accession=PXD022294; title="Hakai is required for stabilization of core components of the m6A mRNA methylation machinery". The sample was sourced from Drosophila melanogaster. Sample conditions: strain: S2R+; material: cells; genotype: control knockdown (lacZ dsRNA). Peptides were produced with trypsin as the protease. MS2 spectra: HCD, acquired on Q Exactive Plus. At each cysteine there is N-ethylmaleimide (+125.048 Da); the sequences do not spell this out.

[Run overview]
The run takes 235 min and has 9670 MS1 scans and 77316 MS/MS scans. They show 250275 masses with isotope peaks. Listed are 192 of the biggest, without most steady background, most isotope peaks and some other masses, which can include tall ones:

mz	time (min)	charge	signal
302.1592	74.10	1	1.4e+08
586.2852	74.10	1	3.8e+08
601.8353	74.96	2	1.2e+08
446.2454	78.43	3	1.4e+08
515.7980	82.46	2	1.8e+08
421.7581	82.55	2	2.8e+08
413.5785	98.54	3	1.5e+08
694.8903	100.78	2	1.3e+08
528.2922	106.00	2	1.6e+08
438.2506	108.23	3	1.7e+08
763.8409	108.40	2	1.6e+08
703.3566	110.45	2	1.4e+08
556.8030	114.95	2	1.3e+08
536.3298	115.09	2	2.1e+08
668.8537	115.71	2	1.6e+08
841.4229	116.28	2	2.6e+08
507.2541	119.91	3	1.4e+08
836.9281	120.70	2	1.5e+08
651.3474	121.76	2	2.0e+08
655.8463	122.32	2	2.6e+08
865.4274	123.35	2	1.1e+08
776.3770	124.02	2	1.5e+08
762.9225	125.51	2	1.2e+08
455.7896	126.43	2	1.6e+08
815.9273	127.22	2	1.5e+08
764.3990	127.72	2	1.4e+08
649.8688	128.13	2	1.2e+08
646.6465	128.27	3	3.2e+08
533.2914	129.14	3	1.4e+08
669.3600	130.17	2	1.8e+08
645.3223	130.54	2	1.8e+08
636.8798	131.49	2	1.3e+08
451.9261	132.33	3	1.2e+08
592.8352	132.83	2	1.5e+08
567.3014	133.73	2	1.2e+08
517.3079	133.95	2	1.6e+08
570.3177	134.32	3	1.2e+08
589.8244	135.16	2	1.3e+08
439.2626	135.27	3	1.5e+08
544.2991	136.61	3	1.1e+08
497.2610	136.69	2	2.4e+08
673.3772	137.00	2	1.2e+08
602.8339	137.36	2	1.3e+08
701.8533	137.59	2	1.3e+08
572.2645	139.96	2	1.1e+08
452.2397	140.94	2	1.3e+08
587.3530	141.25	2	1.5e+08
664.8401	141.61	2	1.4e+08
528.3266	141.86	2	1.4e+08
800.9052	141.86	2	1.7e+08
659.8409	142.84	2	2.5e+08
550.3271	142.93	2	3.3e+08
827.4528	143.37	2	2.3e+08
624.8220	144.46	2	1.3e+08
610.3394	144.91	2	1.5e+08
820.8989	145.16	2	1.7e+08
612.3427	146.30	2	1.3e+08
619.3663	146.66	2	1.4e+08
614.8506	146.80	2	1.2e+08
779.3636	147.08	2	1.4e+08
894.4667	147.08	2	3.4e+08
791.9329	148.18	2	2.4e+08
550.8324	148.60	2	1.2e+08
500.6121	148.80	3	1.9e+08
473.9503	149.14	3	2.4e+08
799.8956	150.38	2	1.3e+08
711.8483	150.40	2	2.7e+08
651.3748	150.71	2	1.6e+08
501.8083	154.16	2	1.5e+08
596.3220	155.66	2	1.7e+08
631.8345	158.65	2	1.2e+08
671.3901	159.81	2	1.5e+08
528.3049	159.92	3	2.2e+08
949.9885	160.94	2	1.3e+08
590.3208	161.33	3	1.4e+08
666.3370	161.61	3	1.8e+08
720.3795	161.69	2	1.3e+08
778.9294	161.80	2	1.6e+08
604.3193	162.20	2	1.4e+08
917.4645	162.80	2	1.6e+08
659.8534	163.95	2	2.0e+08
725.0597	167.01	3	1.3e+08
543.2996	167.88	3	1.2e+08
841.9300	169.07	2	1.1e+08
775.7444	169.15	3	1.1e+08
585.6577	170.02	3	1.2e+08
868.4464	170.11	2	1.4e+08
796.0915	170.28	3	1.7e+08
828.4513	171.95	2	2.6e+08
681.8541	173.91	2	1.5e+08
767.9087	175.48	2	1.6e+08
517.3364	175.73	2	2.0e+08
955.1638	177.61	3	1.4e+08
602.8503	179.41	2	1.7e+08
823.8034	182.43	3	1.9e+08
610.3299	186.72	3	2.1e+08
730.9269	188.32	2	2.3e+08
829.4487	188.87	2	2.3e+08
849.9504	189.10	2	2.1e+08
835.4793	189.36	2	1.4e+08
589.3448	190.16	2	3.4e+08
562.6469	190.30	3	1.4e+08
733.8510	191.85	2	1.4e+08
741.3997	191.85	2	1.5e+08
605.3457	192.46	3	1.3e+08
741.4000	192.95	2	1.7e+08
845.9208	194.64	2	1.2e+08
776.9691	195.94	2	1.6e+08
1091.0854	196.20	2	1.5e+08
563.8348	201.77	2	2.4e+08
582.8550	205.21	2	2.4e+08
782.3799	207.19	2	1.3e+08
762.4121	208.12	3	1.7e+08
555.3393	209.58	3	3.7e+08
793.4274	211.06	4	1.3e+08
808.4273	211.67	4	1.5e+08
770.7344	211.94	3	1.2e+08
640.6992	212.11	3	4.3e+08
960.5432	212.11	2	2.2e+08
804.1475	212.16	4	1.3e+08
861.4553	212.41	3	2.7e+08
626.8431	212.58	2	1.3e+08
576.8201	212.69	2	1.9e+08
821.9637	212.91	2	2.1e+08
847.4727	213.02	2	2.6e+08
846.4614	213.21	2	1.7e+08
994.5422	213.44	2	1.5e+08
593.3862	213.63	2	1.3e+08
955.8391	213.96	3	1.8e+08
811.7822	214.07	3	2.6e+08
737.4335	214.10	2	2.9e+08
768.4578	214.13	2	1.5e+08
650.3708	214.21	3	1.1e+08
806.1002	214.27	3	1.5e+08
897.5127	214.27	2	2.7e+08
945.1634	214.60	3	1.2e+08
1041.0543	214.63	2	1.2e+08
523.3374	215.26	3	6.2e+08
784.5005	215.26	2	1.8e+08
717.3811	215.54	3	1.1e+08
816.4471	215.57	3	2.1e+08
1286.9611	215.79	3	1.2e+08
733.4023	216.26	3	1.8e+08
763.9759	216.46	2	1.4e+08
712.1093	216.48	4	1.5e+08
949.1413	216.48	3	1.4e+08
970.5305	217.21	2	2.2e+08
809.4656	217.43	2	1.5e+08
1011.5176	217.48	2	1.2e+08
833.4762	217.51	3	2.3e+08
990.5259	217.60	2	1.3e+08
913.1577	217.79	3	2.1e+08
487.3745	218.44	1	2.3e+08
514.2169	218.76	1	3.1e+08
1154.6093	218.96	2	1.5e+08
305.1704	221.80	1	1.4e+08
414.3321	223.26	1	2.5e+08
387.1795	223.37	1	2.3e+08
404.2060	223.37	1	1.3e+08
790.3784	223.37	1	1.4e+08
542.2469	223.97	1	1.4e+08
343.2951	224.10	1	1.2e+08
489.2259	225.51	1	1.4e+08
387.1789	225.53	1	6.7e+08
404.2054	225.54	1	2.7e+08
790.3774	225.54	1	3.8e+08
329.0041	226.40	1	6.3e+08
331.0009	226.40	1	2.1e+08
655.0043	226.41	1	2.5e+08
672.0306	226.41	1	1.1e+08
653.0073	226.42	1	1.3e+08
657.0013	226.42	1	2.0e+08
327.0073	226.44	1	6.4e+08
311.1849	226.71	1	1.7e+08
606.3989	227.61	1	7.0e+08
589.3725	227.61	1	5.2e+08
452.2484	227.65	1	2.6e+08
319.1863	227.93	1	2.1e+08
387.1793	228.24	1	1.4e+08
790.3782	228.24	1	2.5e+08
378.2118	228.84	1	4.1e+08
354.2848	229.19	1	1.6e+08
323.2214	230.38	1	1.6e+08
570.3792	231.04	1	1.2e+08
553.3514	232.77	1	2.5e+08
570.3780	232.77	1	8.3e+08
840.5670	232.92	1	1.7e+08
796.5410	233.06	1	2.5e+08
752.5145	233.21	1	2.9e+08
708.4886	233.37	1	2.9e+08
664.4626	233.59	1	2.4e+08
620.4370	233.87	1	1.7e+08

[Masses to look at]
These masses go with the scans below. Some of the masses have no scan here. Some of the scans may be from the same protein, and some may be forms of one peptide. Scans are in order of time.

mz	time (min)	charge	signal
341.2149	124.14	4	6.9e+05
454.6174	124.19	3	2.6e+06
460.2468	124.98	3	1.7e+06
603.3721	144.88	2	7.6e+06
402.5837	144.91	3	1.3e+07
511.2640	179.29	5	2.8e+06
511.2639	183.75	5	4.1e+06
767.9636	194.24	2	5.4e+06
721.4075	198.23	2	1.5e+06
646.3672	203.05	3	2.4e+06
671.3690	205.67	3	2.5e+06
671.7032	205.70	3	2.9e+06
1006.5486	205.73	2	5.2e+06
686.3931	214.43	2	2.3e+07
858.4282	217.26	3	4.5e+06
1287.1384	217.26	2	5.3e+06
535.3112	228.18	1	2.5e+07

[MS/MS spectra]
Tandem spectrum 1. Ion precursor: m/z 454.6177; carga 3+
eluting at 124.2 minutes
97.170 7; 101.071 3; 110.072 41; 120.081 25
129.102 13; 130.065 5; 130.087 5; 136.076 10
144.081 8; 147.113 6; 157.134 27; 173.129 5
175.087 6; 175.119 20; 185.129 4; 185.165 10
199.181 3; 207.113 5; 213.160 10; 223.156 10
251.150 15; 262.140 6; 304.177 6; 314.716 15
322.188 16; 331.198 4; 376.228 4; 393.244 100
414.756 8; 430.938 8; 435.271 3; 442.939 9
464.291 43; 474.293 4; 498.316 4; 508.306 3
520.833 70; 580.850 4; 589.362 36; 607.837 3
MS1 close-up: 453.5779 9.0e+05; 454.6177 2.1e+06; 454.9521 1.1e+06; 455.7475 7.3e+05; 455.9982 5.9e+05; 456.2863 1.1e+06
Interpreted peaks:
y1	175.12
y5++	314.72
y7++	414.76
y8++	464.29
y9++	520.83
y10++	589.36
y10+++	393.24
y11+++	430.94
b2	185.13
b3	322.19
b4	435.27
y4-NH3	498.32
y10-NH3++	580.85
b3-H2O	304.18
a2	157.13
int(LV-CO)	185.17
int(LV)	213.16
int(LH-CO)	223.16
int(LH)	251.15
immonium H	110.07
Likeliest peptide: ALHLVAELALRR [0.99]
Protein: MIP04818p (CG14786-RA, C3KGM3)

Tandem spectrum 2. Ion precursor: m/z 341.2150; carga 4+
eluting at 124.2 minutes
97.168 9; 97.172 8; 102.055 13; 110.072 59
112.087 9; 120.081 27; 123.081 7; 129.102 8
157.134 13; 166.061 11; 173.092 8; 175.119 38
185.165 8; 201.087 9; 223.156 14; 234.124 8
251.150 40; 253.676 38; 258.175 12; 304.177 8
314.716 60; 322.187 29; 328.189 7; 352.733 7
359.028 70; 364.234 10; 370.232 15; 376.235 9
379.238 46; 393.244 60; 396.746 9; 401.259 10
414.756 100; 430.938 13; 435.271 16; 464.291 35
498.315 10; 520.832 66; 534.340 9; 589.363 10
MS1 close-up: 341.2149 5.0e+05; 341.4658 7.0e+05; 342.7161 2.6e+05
The same neutral mass as scan 1, in a different charge state and at about the same time. Recurring here: that scan's y1, y5++, y7++, y8++, y9++, y10++, y10+++ and y11+++.
Interpreted peaks:
y1	175.12
y4++	258.18
y5++	314.72
y6++	379.24
y7++	414.76
y8++	464.29
y9++	520.83
y10++	589.36
y10+++	393.24
y11+++	430.94
b3	322.19
b4	435.27
b5	534.34
y4-NH3	498.32
y6-H2O++	370.23
b3-H2O	304.18
a2	157.13
int(AE-CO)	173.09
int(AE)	201.09
int(LH-CO)	223.16
int(LH)	251.15
int(LHL)	364.23
immonium E	102.06
immonium H	110.07
immonium R-NH3	112.09
Likeliest peptide: ALHLVAELALRR [0.99]
Protein: MIP04818p (CG14786-RA, C3KGM3)

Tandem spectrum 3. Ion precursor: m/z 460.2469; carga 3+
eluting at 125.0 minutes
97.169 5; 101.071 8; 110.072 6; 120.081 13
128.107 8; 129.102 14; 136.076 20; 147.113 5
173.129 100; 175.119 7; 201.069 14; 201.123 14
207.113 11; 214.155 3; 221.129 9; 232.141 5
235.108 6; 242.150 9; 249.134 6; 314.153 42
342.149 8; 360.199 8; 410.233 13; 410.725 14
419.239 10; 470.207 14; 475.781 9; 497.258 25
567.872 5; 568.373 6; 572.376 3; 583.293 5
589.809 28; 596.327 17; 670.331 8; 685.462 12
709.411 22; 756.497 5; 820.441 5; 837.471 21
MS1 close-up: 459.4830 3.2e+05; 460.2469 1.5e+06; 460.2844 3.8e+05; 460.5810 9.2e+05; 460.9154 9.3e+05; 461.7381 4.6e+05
Interpreted peaks:
y1	175.12
y2	232.14
y3	360.20
y4	497.26
y4++	249.13
y5	596.33
y6	709.41
y7	837.47
y7++	419.24
y8++	475.78
y9++	589.81
b2	201.12
y7-NH3	820.44
y7-NH3++	410.73
a2	173.13
int(IQ-CO)	214.16
int(IQ)	242.15
int(LC-CO)	314.15
int(LC)	342.15
int(CIQ)	470.21
int(LCIQ)	583.29
immonium Q	101.07
immonium H	110.07
Likeliest peptide: SLCIQLVHQGR [0.99]
Protein: MIP04818p (CG14786-RA, C3KGM3)

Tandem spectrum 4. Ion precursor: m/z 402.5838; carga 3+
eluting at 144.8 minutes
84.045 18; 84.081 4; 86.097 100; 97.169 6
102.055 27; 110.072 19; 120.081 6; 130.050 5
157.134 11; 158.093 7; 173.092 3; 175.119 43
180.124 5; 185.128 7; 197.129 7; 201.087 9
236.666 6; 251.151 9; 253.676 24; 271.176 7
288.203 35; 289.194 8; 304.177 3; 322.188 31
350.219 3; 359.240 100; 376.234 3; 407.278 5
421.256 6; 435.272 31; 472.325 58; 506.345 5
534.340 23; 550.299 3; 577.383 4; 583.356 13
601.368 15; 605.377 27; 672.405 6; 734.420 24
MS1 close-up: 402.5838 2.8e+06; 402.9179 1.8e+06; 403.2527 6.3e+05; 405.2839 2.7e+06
Relative to scan 2, the neutral mass is about 156.10 Da lighter. The peaks in common include scan 2's b3, b4, b5 and y1. Moved by the same mass, divided by the ion's charge: that scan's y4++ to 180.12 (y3++ here), y5++ to 236.67 (y4++ here).
Interpreted peaks:
y1	175.12
y2	288.20
y3	359.24
y3++	180.12
y4	472.33
y4++	236.67
y5	601.37
y6	672.41
b2	185.13
b3	322.19
b4	435.27
b5	534.34
b6	605.38
b7	734.42
y1-NH3	158.09
y2-NH3	271.18
y5-H2O	583.36
b3-H2O	304.18
a2	157.13
a4	407.28
a5	506.35
a6	577.38
int(AE-CO)	173.09
int(AE)	201.09
int(LH)	251.15
int(HLV)	350.22
int(HLVA)	421.26
immonium E-H2O	84.05
immonium L/I	86.10
immonium E	102.06
immonium H	110.07
Likeliest peptide: ALHLVAELALR [0.99]
Protein: MIP04818p (CG14786-RA, C3KGM3)

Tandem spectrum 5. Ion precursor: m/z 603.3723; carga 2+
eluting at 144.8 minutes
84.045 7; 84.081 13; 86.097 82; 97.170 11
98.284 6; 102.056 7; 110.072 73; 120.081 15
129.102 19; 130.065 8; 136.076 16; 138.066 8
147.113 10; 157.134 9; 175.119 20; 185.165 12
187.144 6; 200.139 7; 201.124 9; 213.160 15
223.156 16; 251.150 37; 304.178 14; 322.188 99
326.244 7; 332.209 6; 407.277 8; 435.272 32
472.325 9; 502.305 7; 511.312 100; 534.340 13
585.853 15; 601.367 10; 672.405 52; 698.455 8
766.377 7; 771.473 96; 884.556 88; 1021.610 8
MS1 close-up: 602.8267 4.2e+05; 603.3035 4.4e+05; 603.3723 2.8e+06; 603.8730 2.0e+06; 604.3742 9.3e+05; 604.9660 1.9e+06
Same neutral mass as scan 4, at another charge and at about the same time. The peaks in common include scan 4's b3, b4, b5, y1, y4, y5 and y6.
Interpreted peaks:
y1	175.12
y4	472.33
y5	601.37
y6	672.41
y7	771.47
y8	884.56
y9	1021.61
y9++	511.31
b3	322.19
b4	435.27
b5	534.34
y9-H2O++	502.31
b3-H2O	304.18
a2	157.13
a4	407.28
int(LV-CO)	185.17
int(LV)	213.16
int(LH-CO)	223.16
int(LH)	251.15
immonium E-H2O	84.05
immonium L/I	86.10
immonium E	102.06
immonium H	110.07
Likeliest peptide: ALHLVAELALR [0.99]
Protein: MIP04818p (CG14786-RA, C3KGM3)

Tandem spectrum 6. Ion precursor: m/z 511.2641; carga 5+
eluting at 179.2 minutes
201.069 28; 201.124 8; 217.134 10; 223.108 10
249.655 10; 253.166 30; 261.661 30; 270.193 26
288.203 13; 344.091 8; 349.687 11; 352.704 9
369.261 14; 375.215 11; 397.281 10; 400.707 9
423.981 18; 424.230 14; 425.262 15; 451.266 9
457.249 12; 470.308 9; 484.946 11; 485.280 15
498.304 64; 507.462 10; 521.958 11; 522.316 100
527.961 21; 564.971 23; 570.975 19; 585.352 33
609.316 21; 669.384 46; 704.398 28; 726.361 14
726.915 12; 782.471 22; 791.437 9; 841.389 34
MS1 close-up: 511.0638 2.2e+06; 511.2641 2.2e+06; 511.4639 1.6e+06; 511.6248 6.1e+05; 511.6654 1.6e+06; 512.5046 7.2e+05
Interpreted peaks:
y2	288.20
y3	425.26
y4	522.32
y4++	261.66
y5	669.38
y6	782.47
y10+++	451.27
y11++	726.92
y11+++	484.95
y12++	791.44
y12+++	527.96
y13+++	570.98
y14+++	609.32
b2	270.19
b3	369.26
b4	498.30
b4++	249.66
b5	726.36
b6	841.39
b2-NH3	253.17
a4	470.31
precursor-H2O^5	507.46
int(CD)	344.09
y11+++ isotope	485.28
Likeliest peptide: LRVECDEETLRHYLFPHLR with an M+1 precursor [0.99]
Protein: MIP04818p (CG14786-RA, C3KGM3)

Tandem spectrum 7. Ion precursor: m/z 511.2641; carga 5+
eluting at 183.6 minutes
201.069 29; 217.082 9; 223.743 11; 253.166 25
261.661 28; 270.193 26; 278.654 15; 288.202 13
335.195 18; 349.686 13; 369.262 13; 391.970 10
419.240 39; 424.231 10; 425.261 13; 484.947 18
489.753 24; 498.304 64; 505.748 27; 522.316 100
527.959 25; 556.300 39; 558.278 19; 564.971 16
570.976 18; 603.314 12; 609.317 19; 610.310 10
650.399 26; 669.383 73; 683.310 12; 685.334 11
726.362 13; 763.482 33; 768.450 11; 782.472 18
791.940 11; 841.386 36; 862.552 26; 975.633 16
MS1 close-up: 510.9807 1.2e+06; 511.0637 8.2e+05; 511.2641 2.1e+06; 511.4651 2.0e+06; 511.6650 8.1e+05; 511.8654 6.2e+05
Interpreted peaks:
y2	288.20
y3	425.26
y4	522.32
y4++	261.66
y5	669.38
y5++	335.20
y6	782.47
y11+++	484.95
y12+++	527.96
y13+++	570.98
y14+++	609.32
y15+++	685.33
b2	270.19
b3	369.26
b4	498.30
b5	726.36
b6	841.39
b2-NH3	253.17
Likeliest peptide: LRVECDEETLRHYLFPHLR with an M+1 precursor [0.99]
Protein: MIP04818p (CG14786-RA, C3KGM3)

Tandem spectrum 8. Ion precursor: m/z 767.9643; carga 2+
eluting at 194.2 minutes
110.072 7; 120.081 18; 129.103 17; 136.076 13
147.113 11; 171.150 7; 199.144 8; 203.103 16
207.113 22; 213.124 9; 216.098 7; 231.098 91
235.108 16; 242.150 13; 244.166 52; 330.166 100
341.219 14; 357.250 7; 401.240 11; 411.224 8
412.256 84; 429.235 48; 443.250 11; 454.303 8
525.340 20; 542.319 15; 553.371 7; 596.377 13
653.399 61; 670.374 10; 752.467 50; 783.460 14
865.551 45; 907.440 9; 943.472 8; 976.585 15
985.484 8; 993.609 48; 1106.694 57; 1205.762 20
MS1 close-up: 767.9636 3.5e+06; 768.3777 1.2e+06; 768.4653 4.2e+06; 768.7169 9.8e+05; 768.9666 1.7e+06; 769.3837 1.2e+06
Interpreted peaks:
y1	147.11
y2	244.17
y4	412.26
y5	525.34
y6	596.38
y7	653.40
y8	752.47
y9	865.55
y10	993.61
y11	1106.69
y12	1205.76
b2	231.10
b3	330.17
b4	429.24
b5	542.32
b6	670.37
b7	783.46
y1-H2O	129.10
y10-NH3	976.59
b4-H2O	411.22
a2	203.10
a4	401.24
int(VV-CO)	171.15
int(VV)	199.14
int(IQ)	242.15
int(VIQ)	341.22
int(VIQL)	454.30
Likeliest peptide: TEVVIQLVGALPAPK [0.99]
Protein: MIP04818p (CG14786-RA, C3KGM3)

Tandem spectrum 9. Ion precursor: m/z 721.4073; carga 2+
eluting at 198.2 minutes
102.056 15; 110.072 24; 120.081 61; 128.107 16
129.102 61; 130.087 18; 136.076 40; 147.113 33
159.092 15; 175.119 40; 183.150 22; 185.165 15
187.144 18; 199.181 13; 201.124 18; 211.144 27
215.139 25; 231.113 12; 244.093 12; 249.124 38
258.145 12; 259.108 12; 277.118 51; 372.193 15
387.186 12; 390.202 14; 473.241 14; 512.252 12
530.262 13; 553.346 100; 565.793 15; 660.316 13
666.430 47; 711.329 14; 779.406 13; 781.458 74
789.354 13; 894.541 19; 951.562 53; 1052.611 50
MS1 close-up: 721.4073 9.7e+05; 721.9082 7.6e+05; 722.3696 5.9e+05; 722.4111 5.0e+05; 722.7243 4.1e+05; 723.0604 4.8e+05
Interpreted peaks:
y1	175.12
y5	553.35
y6	666.43
y7	781.46
y8	894.54
y9	951.56
y10	1052.61
b2	277.12
b3	390.20
b2-H2O	259.11
b3-H2O	372.19
b4-H2O	473.24
b5-H2O	530.26
a1	102.06
a2	249.12
int(LP-CO)	183.15
int(LT-CO)	187.14
int(LP)	211.14
int(LT)	215.14
int(TGID)	387.19
immonium F	120.08
Likeliest peptide: EFLTGIDLPPAIR [0.99]
Protein: MIP04818p (CG14786-RA, C3KGM3)

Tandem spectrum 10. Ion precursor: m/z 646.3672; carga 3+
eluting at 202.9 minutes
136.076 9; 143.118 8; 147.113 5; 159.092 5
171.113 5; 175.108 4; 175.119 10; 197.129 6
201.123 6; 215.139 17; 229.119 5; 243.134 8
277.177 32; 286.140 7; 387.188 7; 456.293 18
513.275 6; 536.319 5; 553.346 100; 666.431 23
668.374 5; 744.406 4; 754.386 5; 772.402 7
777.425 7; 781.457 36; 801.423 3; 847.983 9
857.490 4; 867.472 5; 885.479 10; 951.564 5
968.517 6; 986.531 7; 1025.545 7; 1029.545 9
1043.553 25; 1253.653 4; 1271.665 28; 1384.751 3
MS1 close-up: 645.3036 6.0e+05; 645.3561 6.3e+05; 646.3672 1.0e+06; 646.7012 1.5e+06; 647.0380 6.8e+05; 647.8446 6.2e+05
Compared with scan 9, this peptide measures about 495.28 Da heavier. Recurring here: that scan's y1, y5, y6, y7 and y9. Shifted by that mass: that scan's b2 to 772.40 (b6 here), b3 to 885.48 (b7 here).
Interpreted peaks:
y1	175.12
y4	456.29
y5	553.35
y5++	277.18
y6	666.43
y7	781.46
y9	951.56
y15++	847.98
b2	243.13
b6	772.40
b7	885.48
b8	986.53
b9	1043.55
b11	1271.67
b12	1384.75
y5-NH3	536.32
b6-H2O	754.39
b7-H2O	867.47
b8-H2O	968.52
b9-H2O	1025.55
b9-H2O++	513.28
b11-H2O	1253.65
a2	215.14
a6	744.41
a7	857.49
int(GI-CO)	143.12
int(GI)	171.11
int(ID-CO)	201.12
int(ID)	229.12
int(GID)	286.14
int(TGID)	387.19
Likeliest peptide: ELPREFLTGIDLPPAIR [0.99]
Protein: MIP04818p (CG14786-RA, C3KGM3)

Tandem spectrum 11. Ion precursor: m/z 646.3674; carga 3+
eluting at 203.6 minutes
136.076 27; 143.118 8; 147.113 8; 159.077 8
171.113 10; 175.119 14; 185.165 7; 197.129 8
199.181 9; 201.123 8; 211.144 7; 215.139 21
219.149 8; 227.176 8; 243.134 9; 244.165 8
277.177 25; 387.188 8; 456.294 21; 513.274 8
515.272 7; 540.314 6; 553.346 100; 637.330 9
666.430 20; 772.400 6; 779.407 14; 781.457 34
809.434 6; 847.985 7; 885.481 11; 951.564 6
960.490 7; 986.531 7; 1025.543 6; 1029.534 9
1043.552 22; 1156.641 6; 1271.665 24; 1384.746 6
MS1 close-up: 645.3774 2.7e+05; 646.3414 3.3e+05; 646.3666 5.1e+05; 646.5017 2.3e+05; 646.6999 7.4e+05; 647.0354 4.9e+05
Same precursor as scan 10. Recurring here: scan 10's y1, y4, y5, y5++, y6, y7, y9 and y15++.
Interpreted peaks:
y1	175.12
y4	456.29
y5	553.35
y5++	277.18
y6	666.43
y7	781.46
y9	951.56
y15++	847.99
b2	243.13
b6	772.40
b7	885.48
b8	986.53
b9	1043.55
b10	1156.64
b11	1271.67
b12	1384.75
b9-H2O	1025.54
b9-H2O++	513.27
a2	215.14
int(GI-CO)	143.12
int(TG)	159.08
int(GI)	171.11
int(LP)	211.14
int(TGID)	387.19
Likeliest peptide: ELPREFLTGIDLPPAIR [0.99]
Protein: MIP04818p (CG14786-RA, C3KGM3)

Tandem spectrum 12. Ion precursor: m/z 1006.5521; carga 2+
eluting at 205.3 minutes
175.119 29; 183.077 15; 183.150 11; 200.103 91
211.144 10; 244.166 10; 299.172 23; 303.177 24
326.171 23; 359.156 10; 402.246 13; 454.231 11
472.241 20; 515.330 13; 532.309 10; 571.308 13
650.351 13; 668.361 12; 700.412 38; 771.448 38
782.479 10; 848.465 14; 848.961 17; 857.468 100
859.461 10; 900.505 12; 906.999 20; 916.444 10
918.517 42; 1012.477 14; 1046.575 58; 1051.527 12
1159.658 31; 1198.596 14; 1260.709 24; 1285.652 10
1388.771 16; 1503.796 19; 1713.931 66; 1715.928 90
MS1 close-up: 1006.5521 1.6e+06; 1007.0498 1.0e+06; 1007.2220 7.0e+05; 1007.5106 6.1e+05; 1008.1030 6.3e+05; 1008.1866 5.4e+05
Interpreted peaks:
y1	175.12
y2	303.18
y3	402.25
y4	515.33
y6	700.41
y7	771.45
y8	918.52
y9	1046.58
y10	1159.66
y11	1260.71
y12	1388.77
y13	1503.80
y15	1713.93
y15++	857.47
y16++	907.00
b2	200.10
b3	299.17
y15-H2O++	848.47
y15-NH3++	848.96
b2-NH3	183.08
int(PL-CO)	183.15
int(PL)	211.14
int(PLD)	326.17
int(PLDQ)	454.23
int(PLDQTI)	668.36
Likeliest peptide: AQVPLDQTIQFAGQLVQR [0.99]
Protein: MIP04818p (CG14786-RA, C3KGM3)

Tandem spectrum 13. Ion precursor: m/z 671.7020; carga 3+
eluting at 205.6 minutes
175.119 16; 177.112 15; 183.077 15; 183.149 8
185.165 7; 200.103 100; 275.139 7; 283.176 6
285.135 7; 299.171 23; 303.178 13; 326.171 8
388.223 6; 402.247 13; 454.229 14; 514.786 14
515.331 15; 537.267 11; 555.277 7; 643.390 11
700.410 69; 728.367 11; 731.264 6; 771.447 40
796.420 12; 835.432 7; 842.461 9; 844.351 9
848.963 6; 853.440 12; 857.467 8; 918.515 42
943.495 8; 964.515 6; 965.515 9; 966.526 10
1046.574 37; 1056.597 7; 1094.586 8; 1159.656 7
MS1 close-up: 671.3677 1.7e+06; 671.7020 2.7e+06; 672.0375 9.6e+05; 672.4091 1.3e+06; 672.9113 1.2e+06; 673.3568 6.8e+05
Interpreted peaks:
y1	175.12
y2	303.18
y3	402.25
y4	515.33
y5	643.39
y6	700.41
y7	771.45
y8	918.52
y9	1046.57
y10	1159.66
y15++	857.47
b2	200.10
b3	299.17
b8	853.44
b9	966.53
b10	1094.59
b2-NH3	183.08
b8-H2O	835.43
int(PLD)	326.17
int(PLDQ)	454.23
int(PLDQT)	555.28
Likeliest peptide: AQVPLDQTIQFAGQLVQR with an M+1 precursor [0.99]
Protein: MIP04818p (CG14786-RA, C3KGM3)

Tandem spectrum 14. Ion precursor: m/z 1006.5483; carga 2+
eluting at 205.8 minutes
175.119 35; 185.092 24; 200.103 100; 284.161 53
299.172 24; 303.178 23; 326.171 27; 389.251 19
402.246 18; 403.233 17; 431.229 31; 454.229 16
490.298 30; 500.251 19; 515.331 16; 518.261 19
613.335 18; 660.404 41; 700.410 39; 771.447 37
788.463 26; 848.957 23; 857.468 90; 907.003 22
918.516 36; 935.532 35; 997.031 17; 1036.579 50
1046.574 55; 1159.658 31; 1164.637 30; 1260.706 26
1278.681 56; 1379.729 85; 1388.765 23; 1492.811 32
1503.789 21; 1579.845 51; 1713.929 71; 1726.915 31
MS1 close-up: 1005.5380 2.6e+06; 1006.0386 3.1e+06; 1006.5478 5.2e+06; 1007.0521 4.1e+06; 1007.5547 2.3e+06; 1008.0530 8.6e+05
The same precursor as scan 12 and at about the same time. Shared peaks include scan 12's y9, y10, y11, y12, y13, y15, y15++ and y16++.
Interpreted peaks:
y1	175.12
y2	303.18
y3	402.25
y4	515.33
y6	700.41
y7	771.45
y8	918.52
y9	1046.57
y10	1159.66
y11	1260.71
y12	1388.77
y13	1503.79
y15	1713.93
y15++	857.47
y16++	907.00
b2	200.10
b3	299.17
y15-NH3++	848.96
int(PLD)	326.17
int(PLDQ)	454.23
Likeliest peptide: AQVPLDQTIQFAGQLVQR [0.99]
Protein: MIP04818p (CG14786-RA, C3KGM3)

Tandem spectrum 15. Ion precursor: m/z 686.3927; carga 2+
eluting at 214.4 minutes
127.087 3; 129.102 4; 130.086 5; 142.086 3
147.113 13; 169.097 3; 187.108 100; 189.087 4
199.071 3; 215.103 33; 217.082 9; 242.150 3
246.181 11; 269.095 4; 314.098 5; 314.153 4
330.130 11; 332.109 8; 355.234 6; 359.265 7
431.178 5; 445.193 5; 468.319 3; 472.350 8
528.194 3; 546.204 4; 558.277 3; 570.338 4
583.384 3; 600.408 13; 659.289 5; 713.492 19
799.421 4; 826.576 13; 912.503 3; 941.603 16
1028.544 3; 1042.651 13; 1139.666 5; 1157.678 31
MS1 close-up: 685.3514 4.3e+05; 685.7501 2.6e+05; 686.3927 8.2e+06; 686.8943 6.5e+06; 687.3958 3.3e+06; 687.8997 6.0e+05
Interpreted peaks:
y1	147.11
y2	246.18
y3	359.27
y4	472.35
y5	600.41
y6	713.49
y7	826.58
y8	941.60
y9	1042.65
y10	1157.68
b2	215.10
b3	330.13
b4	431.18
b5	546.20
b6	659.29
y1-H2O	129.10
y1-NH3	130.09
y5-NH3	583.38
y10-H2O	1139.67
y10-H2O++	570.34
b5-H2O	528.19
a2	187.11
int(DT-CO)	189.09
int(DT-H2O)	199.07
int(DT)	217.08
int(IQ)	242.15
int(DTD-H2O)	314.10
int(DTD)	332.11
int(LIQ)	355.23
int(DTDL)	445.19
int(LIQL)	468.32
Likeliest peptide: DVDTDLIQLLVK [0.99]
Protein: MIP04818p (CG14786-RA, C3KGM3)

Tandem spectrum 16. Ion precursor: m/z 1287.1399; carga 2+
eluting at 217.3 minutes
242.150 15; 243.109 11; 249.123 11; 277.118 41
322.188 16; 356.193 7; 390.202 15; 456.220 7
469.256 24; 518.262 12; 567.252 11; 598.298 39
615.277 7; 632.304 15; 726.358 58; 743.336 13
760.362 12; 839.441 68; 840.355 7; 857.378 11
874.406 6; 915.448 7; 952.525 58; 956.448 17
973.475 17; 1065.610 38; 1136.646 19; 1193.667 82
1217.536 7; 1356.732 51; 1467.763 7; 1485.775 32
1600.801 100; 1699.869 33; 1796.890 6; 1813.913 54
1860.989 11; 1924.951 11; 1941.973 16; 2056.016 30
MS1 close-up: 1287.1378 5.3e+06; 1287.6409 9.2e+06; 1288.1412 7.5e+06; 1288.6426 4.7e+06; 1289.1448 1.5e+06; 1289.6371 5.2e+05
Interpreted peaks:
y2	322.19
y3	469.26
y4	598.30
y5	726.36
y6	839.44
y7	952.53
y8	1065.61
y9	1136.65
y10	1193.67
y11	1356.73
y12	1485.78
y13	1600.80
y14	1699.87
y15	1813.91
y16	1941.97
y17	2056.02
b2	277.12
b3	390.20
b4	518.26
b5	632.30
b6	760.36
b7	874.41
b8	973.48
b10	1217.54
y12-H2O	1467.76
y15-NH3	1796.89
y16-NH3	1924.95
b5-NH3	615.28
b6-NH3	743.34
b7-NH3	857.38
b8-NH3	956.45
a2	249.12
int(LQ)	242.15
int(QN)	243.11
int(LQN)	356.19
int(NQNV)	456.22
Likeliest peptide: FELQNQNVDEYGALLLQEFFR [0.99]
Protein: MIP04818p (CG14786-RA, C3KGM3)

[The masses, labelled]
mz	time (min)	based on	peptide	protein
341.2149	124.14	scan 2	ALHLVAELALRR	MIP04818p (C3KGM3)
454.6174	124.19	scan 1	ALHLVAELALRR	MIP04818p (C3KGM3)
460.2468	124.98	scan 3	SLCIQLVHQGR	MIP04818p (C3KGM3)
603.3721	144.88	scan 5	ALHLVAELALR	MIP04818p (C3KGM3)
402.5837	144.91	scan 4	ALHLVAELALR	MIP04818p (C3KGM3)
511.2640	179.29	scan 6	LRVECDEETLRHYLFPHLR with an M+1 precursor	MIP04818p (C3KGM3)
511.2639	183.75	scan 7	LRVECDEETLRHYLFPHLR with an M+1 precursor	MIP04818p (C3KGM3)
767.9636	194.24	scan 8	TEVVIQLVGALPAPK	MIP04818p (C3KGM3)
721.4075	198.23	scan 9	EFLTGIDLPPAIR	MIP04818p (C3KGM3)
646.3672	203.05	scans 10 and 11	ELPREFLTGIDLPPAIR	MIP04818p (C3KGM3)
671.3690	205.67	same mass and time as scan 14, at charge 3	AQVPLDQTIQFAGQLVQR	MIP04818p (C3KGM3)
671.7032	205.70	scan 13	AQVPLDQTIQFAGQLVQR with an M+1 precursor	MIP04818p (C3KGM3)
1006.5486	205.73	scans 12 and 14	AQVPLDQTIQFAGQLVQR	MIP04818p (C3KGM3)
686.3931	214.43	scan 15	DVDTDLIQLLVK	MIP04818p (C3KGM3)
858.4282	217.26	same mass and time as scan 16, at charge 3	FELQNQNVDEYGALLLQEFFR	MIP04818p (C3KGM3)
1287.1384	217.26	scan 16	FELQNQNVDEYGALLLQEFFR	MIP04818p (C3KGM3)
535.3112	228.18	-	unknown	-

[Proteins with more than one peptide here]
- Scans 1, 2, 3, 4, 5, 6, 7, 8, 9, 10, 11, 12, 13, 14, 15 and 16: 10 peptides of MIP04818p (CG14786-RA, C3KGM3). These scans cover residues 334-427, 433-444 and 494-512 of its 1092 residues.